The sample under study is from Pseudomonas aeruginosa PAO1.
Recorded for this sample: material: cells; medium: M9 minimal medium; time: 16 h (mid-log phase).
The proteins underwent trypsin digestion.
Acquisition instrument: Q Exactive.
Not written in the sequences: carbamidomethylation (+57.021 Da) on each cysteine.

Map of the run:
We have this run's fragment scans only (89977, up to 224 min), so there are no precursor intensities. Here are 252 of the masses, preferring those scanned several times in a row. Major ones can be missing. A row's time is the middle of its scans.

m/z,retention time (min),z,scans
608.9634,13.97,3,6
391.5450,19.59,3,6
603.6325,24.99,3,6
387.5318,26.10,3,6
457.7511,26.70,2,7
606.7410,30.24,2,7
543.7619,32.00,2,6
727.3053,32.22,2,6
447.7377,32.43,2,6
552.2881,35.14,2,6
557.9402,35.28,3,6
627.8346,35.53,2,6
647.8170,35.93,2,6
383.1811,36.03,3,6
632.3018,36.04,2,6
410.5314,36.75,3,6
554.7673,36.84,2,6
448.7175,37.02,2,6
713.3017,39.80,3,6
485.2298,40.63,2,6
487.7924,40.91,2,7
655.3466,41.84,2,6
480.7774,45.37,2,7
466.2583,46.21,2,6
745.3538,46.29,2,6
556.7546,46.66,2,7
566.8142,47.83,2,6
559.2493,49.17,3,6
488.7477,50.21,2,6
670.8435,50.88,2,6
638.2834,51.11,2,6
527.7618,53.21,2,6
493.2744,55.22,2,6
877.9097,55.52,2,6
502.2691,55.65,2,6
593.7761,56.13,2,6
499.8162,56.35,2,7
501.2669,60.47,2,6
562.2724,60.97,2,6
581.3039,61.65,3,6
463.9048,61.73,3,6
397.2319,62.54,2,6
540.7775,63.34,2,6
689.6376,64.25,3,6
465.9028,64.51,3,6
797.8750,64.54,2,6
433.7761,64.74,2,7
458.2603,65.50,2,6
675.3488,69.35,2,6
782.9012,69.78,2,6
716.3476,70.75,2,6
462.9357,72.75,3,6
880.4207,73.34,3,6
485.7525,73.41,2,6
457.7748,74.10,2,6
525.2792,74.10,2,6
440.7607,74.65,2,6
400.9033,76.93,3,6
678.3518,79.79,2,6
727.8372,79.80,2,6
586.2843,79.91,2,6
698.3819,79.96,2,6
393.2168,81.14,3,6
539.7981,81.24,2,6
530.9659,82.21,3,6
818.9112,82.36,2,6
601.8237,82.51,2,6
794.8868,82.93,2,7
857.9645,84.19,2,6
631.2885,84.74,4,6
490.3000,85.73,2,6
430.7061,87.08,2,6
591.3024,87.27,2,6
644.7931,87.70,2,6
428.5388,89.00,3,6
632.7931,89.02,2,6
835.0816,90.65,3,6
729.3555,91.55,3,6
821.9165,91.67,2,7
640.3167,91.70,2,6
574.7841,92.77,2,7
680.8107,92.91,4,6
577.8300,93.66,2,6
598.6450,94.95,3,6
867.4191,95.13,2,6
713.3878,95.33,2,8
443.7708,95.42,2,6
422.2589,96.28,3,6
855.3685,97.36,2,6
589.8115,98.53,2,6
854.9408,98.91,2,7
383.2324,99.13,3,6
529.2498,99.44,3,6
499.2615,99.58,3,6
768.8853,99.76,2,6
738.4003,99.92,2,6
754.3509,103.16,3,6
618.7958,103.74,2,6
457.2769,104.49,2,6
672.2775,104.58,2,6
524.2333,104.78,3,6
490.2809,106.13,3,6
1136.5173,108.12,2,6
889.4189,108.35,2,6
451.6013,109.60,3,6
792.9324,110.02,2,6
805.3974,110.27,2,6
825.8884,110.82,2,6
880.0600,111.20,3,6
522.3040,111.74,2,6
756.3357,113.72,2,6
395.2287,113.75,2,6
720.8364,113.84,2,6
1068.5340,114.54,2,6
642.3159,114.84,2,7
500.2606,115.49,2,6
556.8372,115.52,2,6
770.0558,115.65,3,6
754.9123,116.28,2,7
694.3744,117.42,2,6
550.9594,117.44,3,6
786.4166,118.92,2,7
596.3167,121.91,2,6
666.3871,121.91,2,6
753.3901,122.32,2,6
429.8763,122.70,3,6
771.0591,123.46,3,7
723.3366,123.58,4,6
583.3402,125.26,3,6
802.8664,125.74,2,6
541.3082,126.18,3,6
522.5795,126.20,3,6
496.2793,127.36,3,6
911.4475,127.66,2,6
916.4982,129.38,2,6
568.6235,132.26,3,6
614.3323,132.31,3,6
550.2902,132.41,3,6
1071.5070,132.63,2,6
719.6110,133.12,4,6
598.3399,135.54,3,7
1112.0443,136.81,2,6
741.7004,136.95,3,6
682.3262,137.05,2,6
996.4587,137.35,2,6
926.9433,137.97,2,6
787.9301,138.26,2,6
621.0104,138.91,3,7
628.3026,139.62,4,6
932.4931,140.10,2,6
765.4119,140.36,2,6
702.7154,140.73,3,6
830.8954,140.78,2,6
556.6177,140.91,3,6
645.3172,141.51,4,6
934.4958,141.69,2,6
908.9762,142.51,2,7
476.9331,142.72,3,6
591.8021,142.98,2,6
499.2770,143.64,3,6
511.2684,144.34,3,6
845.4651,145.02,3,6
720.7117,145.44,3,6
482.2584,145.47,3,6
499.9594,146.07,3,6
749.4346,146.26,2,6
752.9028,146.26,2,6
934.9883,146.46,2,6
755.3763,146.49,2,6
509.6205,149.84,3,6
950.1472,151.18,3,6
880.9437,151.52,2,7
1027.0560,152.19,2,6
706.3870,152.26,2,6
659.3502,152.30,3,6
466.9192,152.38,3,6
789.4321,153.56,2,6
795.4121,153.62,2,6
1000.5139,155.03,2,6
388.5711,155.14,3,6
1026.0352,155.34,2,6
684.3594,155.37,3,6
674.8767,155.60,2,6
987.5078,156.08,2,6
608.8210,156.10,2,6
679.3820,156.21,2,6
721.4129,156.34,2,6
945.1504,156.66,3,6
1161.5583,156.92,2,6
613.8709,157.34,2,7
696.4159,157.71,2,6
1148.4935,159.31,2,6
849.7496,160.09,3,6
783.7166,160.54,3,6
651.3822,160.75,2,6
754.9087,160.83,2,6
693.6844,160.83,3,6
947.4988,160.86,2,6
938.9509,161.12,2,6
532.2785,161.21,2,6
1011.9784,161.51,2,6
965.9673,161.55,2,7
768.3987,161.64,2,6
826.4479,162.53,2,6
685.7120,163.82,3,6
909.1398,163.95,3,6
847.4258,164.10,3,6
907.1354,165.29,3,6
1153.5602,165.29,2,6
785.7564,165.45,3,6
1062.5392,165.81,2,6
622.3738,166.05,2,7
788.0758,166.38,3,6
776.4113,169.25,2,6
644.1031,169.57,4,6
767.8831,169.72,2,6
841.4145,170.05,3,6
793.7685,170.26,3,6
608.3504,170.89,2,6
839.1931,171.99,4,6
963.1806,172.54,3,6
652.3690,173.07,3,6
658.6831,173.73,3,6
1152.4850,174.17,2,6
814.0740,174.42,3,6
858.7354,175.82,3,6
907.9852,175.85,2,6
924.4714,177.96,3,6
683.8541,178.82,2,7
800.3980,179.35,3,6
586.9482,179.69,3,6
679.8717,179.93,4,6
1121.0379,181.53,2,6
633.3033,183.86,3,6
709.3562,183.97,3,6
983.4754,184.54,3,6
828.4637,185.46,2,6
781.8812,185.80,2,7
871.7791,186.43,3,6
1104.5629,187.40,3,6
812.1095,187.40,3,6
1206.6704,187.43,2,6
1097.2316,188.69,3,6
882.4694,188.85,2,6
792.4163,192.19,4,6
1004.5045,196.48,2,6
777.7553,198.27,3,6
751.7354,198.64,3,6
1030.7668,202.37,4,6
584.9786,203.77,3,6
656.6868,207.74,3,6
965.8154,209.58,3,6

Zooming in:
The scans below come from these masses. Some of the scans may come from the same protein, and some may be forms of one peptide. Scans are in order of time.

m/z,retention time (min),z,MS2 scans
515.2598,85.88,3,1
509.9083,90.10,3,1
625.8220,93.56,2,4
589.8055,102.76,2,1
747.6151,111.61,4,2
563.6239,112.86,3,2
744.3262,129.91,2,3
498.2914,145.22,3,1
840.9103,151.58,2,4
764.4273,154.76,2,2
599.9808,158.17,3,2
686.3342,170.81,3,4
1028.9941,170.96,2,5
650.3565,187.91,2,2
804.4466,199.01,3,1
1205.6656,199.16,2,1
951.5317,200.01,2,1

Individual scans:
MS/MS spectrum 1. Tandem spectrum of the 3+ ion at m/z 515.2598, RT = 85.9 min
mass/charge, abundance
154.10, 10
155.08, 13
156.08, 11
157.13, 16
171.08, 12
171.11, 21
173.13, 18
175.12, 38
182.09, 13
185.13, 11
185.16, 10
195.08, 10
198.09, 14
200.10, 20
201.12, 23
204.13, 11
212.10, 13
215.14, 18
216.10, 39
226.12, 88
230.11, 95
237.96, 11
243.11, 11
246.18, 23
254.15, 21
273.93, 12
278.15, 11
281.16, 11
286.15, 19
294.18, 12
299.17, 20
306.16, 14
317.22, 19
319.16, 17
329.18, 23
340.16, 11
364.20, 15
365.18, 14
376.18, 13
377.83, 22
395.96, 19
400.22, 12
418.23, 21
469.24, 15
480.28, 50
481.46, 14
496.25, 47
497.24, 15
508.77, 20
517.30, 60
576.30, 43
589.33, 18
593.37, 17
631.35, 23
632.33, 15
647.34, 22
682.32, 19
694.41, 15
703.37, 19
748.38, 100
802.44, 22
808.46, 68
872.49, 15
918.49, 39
Fragment annotation: nothing assigned
Best hit: not identified

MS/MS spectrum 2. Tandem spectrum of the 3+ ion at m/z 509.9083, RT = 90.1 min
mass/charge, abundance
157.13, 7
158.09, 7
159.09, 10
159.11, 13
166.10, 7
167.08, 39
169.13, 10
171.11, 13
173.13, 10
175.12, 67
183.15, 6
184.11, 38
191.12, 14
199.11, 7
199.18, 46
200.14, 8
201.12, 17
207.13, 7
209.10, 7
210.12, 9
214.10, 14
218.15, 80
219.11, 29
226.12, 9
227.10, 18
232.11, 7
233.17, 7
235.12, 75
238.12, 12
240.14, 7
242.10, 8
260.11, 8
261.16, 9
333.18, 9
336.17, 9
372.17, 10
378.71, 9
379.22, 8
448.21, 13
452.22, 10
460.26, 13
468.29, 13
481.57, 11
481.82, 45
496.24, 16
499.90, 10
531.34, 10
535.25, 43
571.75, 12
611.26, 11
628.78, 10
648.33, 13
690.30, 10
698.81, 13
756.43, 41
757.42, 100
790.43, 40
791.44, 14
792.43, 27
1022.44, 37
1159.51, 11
Fragment annotation: 171.11 is b2; 200.14 is y2-H2O; 201.12 is y2-NH3; 218.15 is y2; 333.18 is y3; 496.24 is y4; 571.75 is y9-NH3^2; 611.26 is y5; 628.78 is y10^2; 698.81 is y12-H2O^2; 1022.44 is y8; 1159.51 is y9
Best hit: LGTPHTFYDYDAK
ID confidence: 99%
From: D-alanine--D-alanine ligase B (ddlB, Q9LCT6)

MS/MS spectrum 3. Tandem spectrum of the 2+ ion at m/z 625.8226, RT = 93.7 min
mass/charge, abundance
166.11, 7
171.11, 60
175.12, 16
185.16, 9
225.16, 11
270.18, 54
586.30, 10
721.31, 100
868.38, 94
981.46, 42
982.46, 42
Fragment annotation: 171.11 is b2; 175.12 is y1; 270.18 is b3; 721.31 is y7; 868.38 is y8; 981.46 is y9; 982.46 is y9 13C
Best hit: VAVLFGGSSEER
ID confidence: 90%
From: D-alanine--D-alanine ligase A (ddlA, Q9HWI0)

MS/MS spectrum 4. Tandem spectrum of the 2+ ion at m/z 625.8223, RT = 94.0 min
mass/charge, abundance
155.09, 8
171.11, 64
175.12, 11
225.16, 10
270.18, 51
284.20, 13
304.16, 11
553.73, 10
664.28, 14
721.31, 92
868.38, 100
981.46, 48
Same precursor as scan 3 and at about the same time. The peaks in common include scan 3's b2, b3, y1, y7, y8 and y9.
Fragment annotation: 171.11 is b2; 175.12 is y1; 270.18 is b3; 284.20 is internal-AVL; 304.16 is y2; 664.28 is y6; 721.31 is y7; 868.38 is y8; 981.46 is y9
Best hit: VAVLFGGSSEER
ID confidence: 99%
From: D-alanine--D-alanine ligase A (ddlA, Q9HWI0)

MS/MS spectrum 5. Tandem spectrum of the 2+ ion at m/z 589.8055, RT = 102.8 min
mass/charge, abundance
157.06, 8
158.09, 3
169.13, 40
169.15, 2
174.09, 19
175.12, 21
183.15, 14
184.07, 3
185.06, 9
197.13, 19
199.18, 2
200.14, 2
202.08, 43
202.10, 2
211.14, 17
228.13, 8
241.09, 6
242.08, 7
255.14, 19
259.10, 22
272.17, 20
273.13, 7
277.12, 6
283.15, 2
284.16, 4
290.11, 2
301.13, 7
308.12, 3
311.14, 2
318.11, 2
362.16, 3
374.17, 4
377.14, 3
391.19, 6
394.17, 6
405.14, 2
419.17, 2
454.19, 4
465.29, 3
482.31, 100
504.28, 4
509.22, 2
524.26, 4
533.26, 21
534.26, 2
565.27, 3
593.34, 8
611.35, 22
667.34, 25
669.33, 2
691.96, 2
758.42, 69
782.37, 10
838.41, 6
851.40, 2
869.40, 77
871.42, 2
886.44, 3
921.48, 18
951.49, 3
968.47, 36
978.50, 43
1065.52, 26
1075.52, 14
Fragment annotation: 158.09 is y1-NH3; 175.12 is y1; 183.15 is a2; 211.14 is b2; 284.16 is internal-PVS; 374.17 is y3-NH3; 391.19 is y3; 504.28 is y4; 524.26 is y9-H2O^2; 533.26 is y9^2; 667.34 is y5; 782.37 is y6; 869.40 is y7; 968.47 is y8; 1065.52 is y9
Best hit: IPVSDYLSER
ID confidence: 99%
From: Beta-lactamase-related domain-containing protein (PA5542, Q9HT32)
Likely co-fragmented peptide: NSGYFEPLPR, charge 2, m/z 590.29; its peaks: 202.08 is b2; 259.10 is b3; 272.17 is y2; 482.31 is y4; 611.35 is y5; 758.42 is y6; 921.48 is y7; 978.50 is y8

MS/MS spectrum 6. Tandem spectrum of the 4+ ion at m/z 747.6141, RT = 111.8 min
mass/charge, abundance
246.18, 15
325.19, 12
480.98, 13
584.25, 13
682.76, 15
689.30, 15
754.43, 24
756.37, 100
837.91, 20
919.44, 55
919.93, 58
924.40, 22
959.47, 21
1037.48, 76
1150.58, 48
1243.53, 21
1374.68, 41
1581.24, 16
Fragment annotation: 246.18 is y2; 325.19 is internal-PAGV; 756.37 is y14^2; 837.91 is y15^2; 919.44 is y16^2; 924.40 is b9; 1037.48 is b10; 1150.58 is b11
Best hit: LTEHPSGSDLLYYPNENREDSPAGVVK
ID confidence: 60%
Lower-ranked matches: something else (40%)
From: Pyocin-S2 immunity protein (imm2, Q06579) (or a close relative), if the peptide is right

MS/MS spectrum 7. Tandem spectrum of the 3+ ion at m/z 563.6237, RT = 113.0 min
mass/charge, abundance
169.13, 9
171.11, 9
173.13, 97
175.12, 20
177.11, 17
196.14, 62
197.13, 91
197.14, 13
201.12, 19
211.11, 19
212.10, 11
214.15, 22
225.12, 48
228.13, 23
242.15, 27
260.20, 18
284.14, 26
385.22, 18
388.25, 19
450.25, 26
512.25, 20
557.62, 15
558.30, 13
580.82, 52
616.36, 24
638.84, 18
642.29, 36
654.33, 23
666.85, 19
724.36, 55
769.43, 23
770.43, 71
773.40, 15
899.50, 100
Fragment annotation: 214.15 is a2; 225.12 is b2-NH3; 242.15 is b2; 260.20 is y2; 388.25 is y3; 557.62 is precursor-H2O^3; 580.82 is y10^2; 616.36 is y5; 666.85 is y12^2; 724.36 is y13^2
Best hit: QLDGDGFSRPLDQLK
ID confidence: 90%
From: VacJ family lipoprotein (PA3239, Q9HZ01)

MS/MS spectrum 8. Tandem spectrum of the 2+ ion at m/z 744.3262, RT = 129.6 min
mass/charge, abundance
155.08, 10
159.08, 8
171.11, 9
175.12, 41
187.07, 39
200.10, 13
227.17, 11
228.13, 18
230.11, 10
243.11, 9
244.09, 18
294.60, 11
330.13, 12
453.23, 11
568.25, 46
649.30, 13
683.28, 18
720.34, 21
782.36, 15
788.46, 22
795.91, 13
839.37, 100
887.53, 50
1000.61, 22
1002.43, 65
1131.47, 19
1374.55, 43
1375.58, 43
Fragment annotation: 159.08 is internal-GE-CO; 171.11 is b2; 175.12 is y1; 187.07 is internal-GE; 228.13 is b3; 244.09 is internal-GGE; 453.23 is y3; 568.25 is y4; 683.28 is y5; 782.36 is y6; 839.37 is y7; 1002.43 is y8; 1131.47 is y9; 1374.55 is y12
Best hit: IGGEEYGVDDFMR
ID confidence: 99%
From: Beta-lactamase-related domain-containing protein (PA5542, Q9HT32)

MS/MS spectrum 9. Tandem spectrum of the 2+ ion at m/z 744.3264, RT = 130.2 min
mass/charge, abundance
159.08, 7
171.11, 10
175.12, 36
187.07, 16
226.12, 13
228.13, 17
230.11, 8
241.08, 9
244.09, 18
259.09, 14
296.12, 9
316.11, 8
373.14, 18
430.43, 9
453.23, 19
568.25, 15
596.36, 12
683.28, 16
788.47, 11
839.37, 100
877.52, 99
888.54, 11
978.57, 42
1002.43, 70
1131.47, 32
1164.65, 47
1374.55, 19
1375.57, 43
Same precursor as scan 8. The peaks in common include that scan's y1, y3, y4, y5, y7, y8, y9 and y12.
Fragment annotation: 159.08 is internal-GE-CO; 171.11 is b2; 175.12 is y1; 187.07 is internal-GE; 228.13 is b3; 241.08 is internal-EE-H2O; 244.09 is internal-GGE; 259.09 is internal-EE; 316.11 is internal-GEE; 373.14 is internal-GGEE; 453.23 is y3; 568.25 is y4; 683.28 is y5; 839.37 is y7; 1002.43 is y8; 1131.47 is y9; 1374.55 is y12
Best hit: IGGEEYGVDDFMR
ID confidence: 99%
From: Beta-lactamase-related domain-containing protein (PA5542, Q9HT32)

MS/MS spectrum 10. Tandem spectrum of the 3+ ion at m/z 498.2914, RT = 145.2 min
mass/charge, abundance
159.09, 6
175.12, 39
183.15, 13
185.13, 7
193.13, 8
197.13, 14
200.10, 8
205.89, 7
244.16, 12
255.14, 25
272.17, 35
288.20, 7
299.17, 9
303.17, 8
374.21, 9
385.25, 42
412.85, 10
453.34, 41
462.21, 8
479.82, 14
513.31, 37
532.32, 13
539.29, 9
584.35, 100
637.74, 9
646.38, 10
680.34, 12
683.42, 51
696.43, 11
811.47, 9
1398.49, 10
Fragment annotation: 175.12 is y1; 193.13 is y3^2; 200.10 is internal-AQ; 255.14 is y2-NH3; 272.17 is y2; 299.17 is internal-QGI; 385.25 is y3; 513.31 is y4; 584.35 is y5; 680.34 is b8-NH3; 683.42 is y6
Best hit: AGNQGIGVIVAQLPR
ID confidence: 90%
From: Small ribosomal subunit biogenesis GTPase RsgA (rsgA, Q9HUL3)

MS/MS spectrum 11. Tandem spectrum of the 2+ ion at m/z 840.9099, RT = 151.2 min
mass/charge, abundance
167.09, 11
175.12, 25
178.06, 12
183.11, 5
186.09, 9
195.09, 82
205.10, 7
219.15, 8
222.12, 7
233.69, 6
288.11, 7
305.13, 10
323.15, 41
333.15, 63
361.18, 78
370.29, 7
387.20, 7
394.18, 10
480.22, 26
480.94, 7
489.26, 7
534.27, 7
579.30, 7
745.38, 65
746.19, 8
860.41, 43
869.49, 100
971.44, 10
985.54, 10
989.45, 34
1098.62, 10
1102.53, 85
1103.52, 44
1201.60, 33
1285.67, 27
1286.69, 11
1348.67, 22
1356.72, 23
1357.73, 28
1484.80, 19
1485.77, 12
Fragment annotation: 175.12 is y1; 186.09 is internal-GQ; 205.10 is b2; 333.15 is b3; 361.18 is y3; 480.22 is b4; 745.38 is y7; 860.41 is y8; 971.44 is y9-H2O; 989.45 is y9; 1102.53 is y10; 1201.60 is y11; 1348.67 is y12
Best hit: FGQFVLEDGVIDGER
ID confidence: 90%
From: Beta-lactamase-related domain-containing protein (PA5542, Q9HT32)

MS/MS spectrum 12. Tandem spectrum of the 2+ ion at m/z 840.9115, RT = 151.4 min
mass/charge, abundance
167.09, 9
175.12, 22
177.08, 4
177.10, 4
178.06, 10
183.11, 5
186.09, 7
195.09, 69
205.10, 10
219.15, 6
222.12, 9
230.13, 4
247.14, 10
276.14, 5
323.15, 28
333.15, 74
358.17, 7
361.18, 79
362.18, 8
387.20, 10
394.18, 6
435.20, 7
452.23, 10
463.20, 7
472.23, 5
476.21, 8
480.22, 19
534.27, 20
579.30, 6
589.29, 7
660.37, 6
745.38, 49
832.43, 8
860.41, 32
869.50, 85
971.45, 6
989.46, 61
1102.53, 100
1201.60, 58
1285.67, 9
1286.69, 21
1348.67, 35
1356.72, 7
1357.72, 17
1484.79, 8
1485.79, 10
Same precursor as scan 11 and at about the same time. Recurring here: that scan's y1, y3, y7, y8, y9, y10, y11 and y12.
Fragment annotation: 175.12 is y1; 177.10 is a2; 186.09 is internal-GQ; 205.10 is b2; 219.15 is internal-FV-CO; 247.14 is internal-FV; 276.14 is internal-QF; 333.15 is b3; 361.18 is y3; 452.23 is a4; 463.20 is b4-NH3; 476.21 is y4; 480.22 is b4; 589.29 is y5; 745.38 is y7; 860.41 is y8; 971.45 is y9-H2O; 989.46 is y9; 1102.53 is y10; 1201.60 is y11; 1348.67 is y12
Best hit: FGQFVLEDGVIDGER
ID confidence: 99%
From: Beta-lactamase-related domain-containing protein (PA5542, Q9HT32)

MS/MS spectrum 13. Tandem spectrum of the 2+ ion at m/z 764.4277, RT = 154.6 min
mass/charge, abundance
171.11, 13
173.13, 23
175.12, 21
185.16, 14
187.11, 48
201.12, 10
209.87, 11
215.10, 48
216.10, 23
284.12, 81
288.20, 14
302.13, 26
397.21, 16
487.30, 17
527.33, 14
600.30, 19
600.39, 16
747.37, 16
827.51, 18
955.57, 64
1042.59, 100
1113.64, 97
Fragment annotation: 173.13 is internal-SI-CO; 175.12 is y1; 187.11 is a2; 201.12 is internal-SI; 215.10 is b2; 216.10 is internal-ASG; 284.12 is b3-H2O; 288.20 is y2; 302.13 is b3; 397.21 is b4-H2O; 487.30 is y4; 600.39 is y5; 827.51 is y7; 955.57 is y9; 1042.59 is y10; 1113.64 is y11
Best hit: DVSIASGAQVIQALR
ID confidence: 99%
From: D-alanine--D-alanine ligase A (ddlA, Q9HWI0)

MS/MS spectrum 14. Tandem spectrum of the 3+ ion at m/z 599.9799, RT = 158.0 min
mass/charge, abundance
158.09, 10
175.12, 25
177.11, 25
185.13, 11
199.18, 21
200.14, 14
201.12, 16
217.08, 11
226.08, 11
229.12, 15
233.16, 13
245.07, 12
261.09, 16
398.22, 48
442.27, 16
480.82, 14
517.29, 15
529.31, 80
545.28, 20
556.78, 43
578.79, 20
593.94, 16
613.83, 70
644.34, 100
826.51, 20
Fragment annotation: 158.09 is y1-NH3; 175.12 is y1; 201.12 is internal-DL-CO; 229.12 is internal-DL; 233.16 is a2; 398.22 is b3; 442.27 is y4; 529.31 is y5; 545.28 is b4; 578.79 is y12^2; 644.34 is y6
Best hit: LFHFPGGGDLIDSPGIR
ID confidence: 90%
From: Small ribosomal subunit biogenesis GTPase RsgA (rsgA, Q9HUL3)

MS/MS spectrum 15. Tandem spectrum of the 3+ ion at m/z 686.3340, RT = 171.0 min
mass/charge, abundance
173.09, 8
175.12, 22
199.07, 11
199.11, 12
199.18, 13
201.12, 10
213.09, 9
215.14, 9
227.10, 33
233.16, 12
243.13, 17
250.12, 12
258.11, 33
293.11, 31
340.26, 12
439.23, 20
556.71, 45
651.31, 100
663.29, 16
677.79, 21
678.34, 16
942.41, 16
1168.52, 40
Fragment annotation: 175.12 is y1; 199.11 is internal-PE-CO; 213.09 is internal-PD; 215.14 is internal-EL-CO; 227.10 is internal-PE; 243.13 is internal-EL; 258.11 is b3; 293.11 is internal-YE; 439.23 is y3; 651.31 is y5; 663.29 is b6; 942.41 is y7; 1168.52 is y9
Best hit: AADLYELIPEYQPDTYR
ID confidence: 90%
From: Beta-lactamase-related domain-containing protein (PA5542, Q9HT32)

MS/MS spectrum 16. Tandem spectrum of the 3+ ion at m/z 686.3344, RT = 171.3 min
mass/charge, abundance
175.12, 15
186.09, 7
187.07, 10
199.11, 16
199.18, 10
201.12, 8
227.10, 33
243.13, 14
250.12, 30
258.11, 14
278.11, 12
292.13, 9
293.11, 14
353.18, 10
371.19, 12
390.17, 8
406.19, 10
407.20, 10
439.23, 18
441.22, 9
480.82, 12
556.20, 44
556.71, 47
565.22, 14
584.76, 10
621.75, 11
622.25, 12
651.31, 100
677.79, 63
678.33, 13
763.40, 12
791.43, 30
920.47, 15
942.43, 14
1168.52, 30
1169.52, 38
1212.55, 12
The same precursor as scan 15 and at about the same time. Recurring here: scan 15's b3, y1, y3, y5, y7 and y9.
Fragment annotation: 175.12 is y1; 258.11 is b3; 353.18 is b4-H2O; 371.19 is b4; 390.17 is internal-PEY; 406.19 is internal-LYE; 439.23 is y3; 584.76 is y9^2; 651.31 is y5; 942.43 is y7; 1168.52 is y9; 1169.52 is y9 13C
Best hit: AADLYELIPEYQPDTYR
ID confidence: 90%
From: Beta-lactamase-related domain-containing protein (PA5542, Q9HT32)

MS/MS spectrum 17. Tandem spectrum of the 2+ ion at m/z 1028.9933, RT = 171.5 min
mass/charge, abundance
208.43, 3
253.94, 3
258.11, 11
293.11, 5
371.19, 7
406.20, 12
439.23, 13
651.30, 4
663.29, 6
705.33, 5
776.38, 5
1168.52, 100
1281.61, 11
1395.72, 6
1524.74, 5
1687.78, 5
Same neutral mass as scan 15, in a different charge state. Recurring here: scan 15's b3, y3 and y9.
Fragment annotation: 258.11 is b3; 293.11 is internal-YE; 371.19 is b4; 406.20 is internal-LYE; 439.23 is y3; 776.38 is b7; 1168.52 is y9; 1281.61 is y10
Best hit: AADLYELIPEYQPDTYR
ID confidence: 90%
From: Beta-lactamase-related domain-containing protein (PA5542, Q9HT32)

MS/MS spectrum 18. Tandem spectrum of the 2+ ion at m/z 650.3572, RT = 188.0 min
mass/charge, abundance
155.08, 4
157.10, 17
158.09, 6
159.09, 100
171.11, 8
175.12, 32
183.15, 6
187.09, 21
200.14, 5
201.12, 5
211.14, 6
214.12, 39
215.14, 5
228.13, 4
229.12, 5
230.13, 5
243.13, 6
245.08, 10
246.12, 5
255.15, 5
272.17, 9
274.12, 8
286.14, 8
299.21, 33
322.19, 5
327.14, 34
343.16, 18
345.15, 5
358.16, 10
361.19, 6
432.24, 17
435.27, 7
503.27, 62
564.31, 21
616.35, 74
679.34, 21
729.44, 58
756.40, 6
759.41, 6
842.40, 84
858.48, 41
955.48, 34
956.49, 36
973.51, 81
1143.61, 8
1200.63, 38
Fragment annotation: 157.10 is b2; 158.09 is y1-NH3; 159.09 is imm(W); 171.11 is internal-GL; 175.12 is y1; 201.12 is internal-LD-CO; 214.12 is b3; 215.14 is internal-EL-CO; 228.13 is internal-GGL; 229.12 is internal-LD; 243.13 is internal-EL; 245.08 is internal-DE; 343.16 is internal-GGLD; 358.16 is internal-LDE; 361.19 is y2; 432.24 is y3; 503.27 is y4; 616.35 is y5; 729.44 is y6; 858.48 is y7; 956.49 is y8-NH3; 973.51 is y8; 1143.61 is y10; 1200.63 is y11
Best hit: VGGLDELIAAWR
ID confidence: 99%
From: D-alanine--D-alanine ligase B (ddlB, Q9LCT6)
Likely co-fragmented peptide: ASWLYDELFR, charge 2, m/z 650.32; its peaks: 322.19 is y2; 345.15 is b3; 435.27 is y3; 564.31 is y4; 679.34 is y5; 842.40 is y6; 955.48 is y7

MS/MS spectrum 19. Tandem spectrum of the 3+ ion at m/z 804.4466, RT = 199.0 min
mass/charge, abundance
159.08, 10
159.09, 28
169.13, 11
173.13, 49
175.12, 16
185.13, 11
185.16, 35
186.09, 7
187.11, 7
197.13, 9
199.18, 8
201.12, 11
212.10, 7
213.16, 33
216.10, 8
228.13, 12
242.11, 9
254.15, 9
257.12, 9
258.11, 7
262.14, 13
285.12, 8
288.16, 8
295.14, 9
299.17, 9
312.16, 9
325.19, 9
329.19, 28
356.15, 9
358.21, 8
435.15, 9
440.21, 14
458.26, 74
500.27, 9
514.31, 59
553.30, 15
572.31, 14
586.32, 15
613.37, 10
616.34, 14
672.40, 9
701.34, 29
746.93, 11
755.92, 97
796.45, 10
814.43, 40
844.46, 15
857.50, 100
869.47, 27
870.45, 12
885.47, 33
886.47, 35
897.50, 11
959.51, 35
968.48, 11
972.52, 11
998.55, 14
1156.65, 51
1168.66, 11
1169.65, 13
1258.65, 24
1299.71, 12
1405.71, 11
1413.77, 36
Fragment annotation: 173.13 is a2; 201.12 is b2; 228.13 is internal-VGA; 262.14 is y2; 288.16 is b3; 299.17 is internal-AVQ; 325.19 is internal-QPV; 440.21 is internal-DQPV; 458.26 is y4; 586.32 is y5; 701.34 is y6; 814.43 is y7; 869.47 is b10-H2O; 885.47 is y8; 886.47 is y8 13C; 998.55 is y9; 1168.66 is y11; 1299.71 is b14
Best hit: SISSTLVGAAVQQGLLALDQPVDK at M+1
ID confidence: 90%
From: Beta-lactamase-related domain-containing protein (PA5542, Q9HT32)

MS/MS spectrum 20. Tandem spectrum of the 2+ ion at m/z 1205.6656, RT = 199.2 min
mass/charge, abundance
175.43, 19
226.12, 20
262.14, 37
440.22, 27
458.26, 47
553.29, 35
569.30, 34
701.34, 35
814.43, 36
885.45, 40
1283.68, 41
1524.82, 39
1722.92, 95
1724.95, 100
Fragment annotation: 226.12 is internal-QP; 262.14 is y2; 440.22 is internal-DQPV; 458.26 is y4; 569.30 is y5-NH3; 701.34 is y6; 814.43 is y7; 885.45 is y8; 1722.92 is y17
Best hit: SISSTLVGAAVQQGLLALDQPVDK
ID confidence: 90%
From: Beta-lactamase-related domain-containing protein (PA5542, Q9HT32)

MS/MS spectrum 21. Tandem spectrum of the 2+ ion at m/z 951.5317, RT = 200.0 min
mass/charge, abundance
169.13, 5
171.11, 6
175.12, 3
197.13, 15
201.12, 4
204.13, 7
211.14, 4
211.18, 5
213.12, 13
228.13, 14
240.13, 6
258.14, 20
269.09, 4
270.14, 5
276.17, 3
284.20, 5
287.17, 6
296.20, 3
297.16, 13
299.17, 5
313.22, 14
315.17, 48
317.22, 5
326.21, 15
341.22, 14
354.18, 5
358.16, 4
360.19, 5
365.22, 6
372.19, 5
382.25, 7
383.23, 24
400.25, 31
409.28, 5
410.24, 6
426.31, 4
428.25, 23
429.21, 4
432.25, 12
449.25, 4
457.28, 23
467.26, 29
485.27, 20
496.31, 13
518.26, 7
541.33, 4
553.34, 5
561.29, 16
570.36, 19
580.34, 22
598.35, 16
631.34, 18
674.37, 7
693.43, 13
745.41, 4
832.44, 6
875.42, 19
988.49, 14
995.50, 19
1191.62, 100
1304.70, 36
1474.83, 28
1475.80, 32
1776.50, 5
Fragment annotation: 169.13 is internal-PV-CO; 171.11 is internal-GL; 197.13 is internal-PV; 204.13 is y2; 211.14 is internal-LP; 228.13 is internal-GLG; 240.13 is b3-H2O; 258.14 is b3; 284.20 is internal-LGI; 287.17 is a4; 297.16 is b4-H2O; 315.17 is b4; 317.22 is y3; 341.22 is internal-GLGI; 358.16 is internal-IED; 400.25 is a5; 410.24 is b5-H2O; 428.25 is b5; 432.25 is y4; 457.28 is a6; 467.26 is b6-H2O; 485.27 is b6; 518.26 is internal-PVYSA; 561.29 is y5; 570.36 is a7; 580.34 is b7-H2O; 598.35 is b7; 631.34 is internal-PVYSAI; 674.37 is y6; 693.43 is b8-H2O; 745.41 is y7; 832.44 is y8; 995.50 is y9; 1191.62 is y11; 1304.70 is y12; 1474.83 is y14
Best hit: SGLGIGILPVYSAIEDLGK
ID confidence: 99%
From: Probable transcriptional regulator (PA3895, Q9HXB8)

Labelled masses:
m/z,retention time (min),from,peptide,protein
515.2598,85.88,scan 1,unknown,-
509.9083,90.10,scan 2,LGTPHTFYDYDAK,ddlB
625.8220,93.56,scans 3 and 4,VAVLFGGSSEER,ddlA
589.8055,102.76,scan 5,IPVSDYLSER,Beta-lactamase-related domain-containing protein (Q9HT32)
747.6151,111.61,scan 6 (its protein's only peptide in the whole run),LTEHPSGSDLLYYPNENREDSPAGVVK (uncertain),"imm2 (or a close relative), if the peptide is right (rests on one peptide)"
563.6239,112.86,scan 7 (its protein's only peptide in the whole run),QLDGDGFSRPLDQLK,VacJ family lipoprotein (Q9HZ01) (rests on one peptide)
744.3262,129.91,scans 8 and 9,IGGEEYGVDDFMR,Beta-lactamase-related domain-containing protein (Q9HT32)
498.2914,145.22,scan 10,AGNQGIGVIVAQLPR,rsgA
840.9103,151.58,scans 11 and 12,FGQFVLEDGVIDGER,Beta-lactamase-related domain-containing protein (Q9HT32)
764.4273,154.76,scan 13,DVSIASGAQVIQALR,ddlA
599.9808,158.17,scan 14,LFHFPGGGDLIDSPGIR,rsgA
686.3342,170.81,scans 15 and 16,AADLYELIPEYQPDTYR,Beta-lactamase-related domain-containing protein (Q9HT32)
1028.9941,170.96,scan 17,AADLYELIPEYQPDTYR,Beta-lactamase-related domain-containing protein (Q9HT32)
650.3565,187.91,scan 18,VGGLDELIAAWR,ddlB
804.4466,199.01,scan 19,SISSTLVGAAVQQGLLALDQPVDK at M+1,Beta-lactamase-related domain-containing protein (Q9HT32)
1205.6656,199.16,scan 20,SISSTLVGAAVQQGLLALDQPVDK,Beta-lactamase-related domain-containing protein (Q9HT32)
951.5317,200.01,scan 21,SGLGIGILPVYSAIEDLGK,Probable transcriptional regulator (Q9HXB8)

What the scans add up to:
- Scans 2 and 18: 2 peptides of D-alanine--D-alanine ligase B (ddlB, Q9LCT6). These scans cover residues 166-177 and 212-224 of its 319 residues.
- Scans 3, 4 and 13: 2 peptides of D-alanine--D-alanine ligase A (ddlA, Q9HWI0). These scans cover residues 8-34 of its 346 residues.
- Scans 5, 8, 9, 11, 12, 15, 16, 17, 19 and 20: 5 peptides of Beta-lactamase-related domain-containing protein (PA5542, Q9HT32). These scans cover residues 37-53, 85-97, 135-158, 248-257 and 295-309 of its 414 residues.
- Scans 10 and 14: 2 peptides of Small ribosomal subunit biogenesis GTPase RsgA (rsgA, Q9HUL3). These scans cover residues 88-102 and 253-269 of its 339 residues.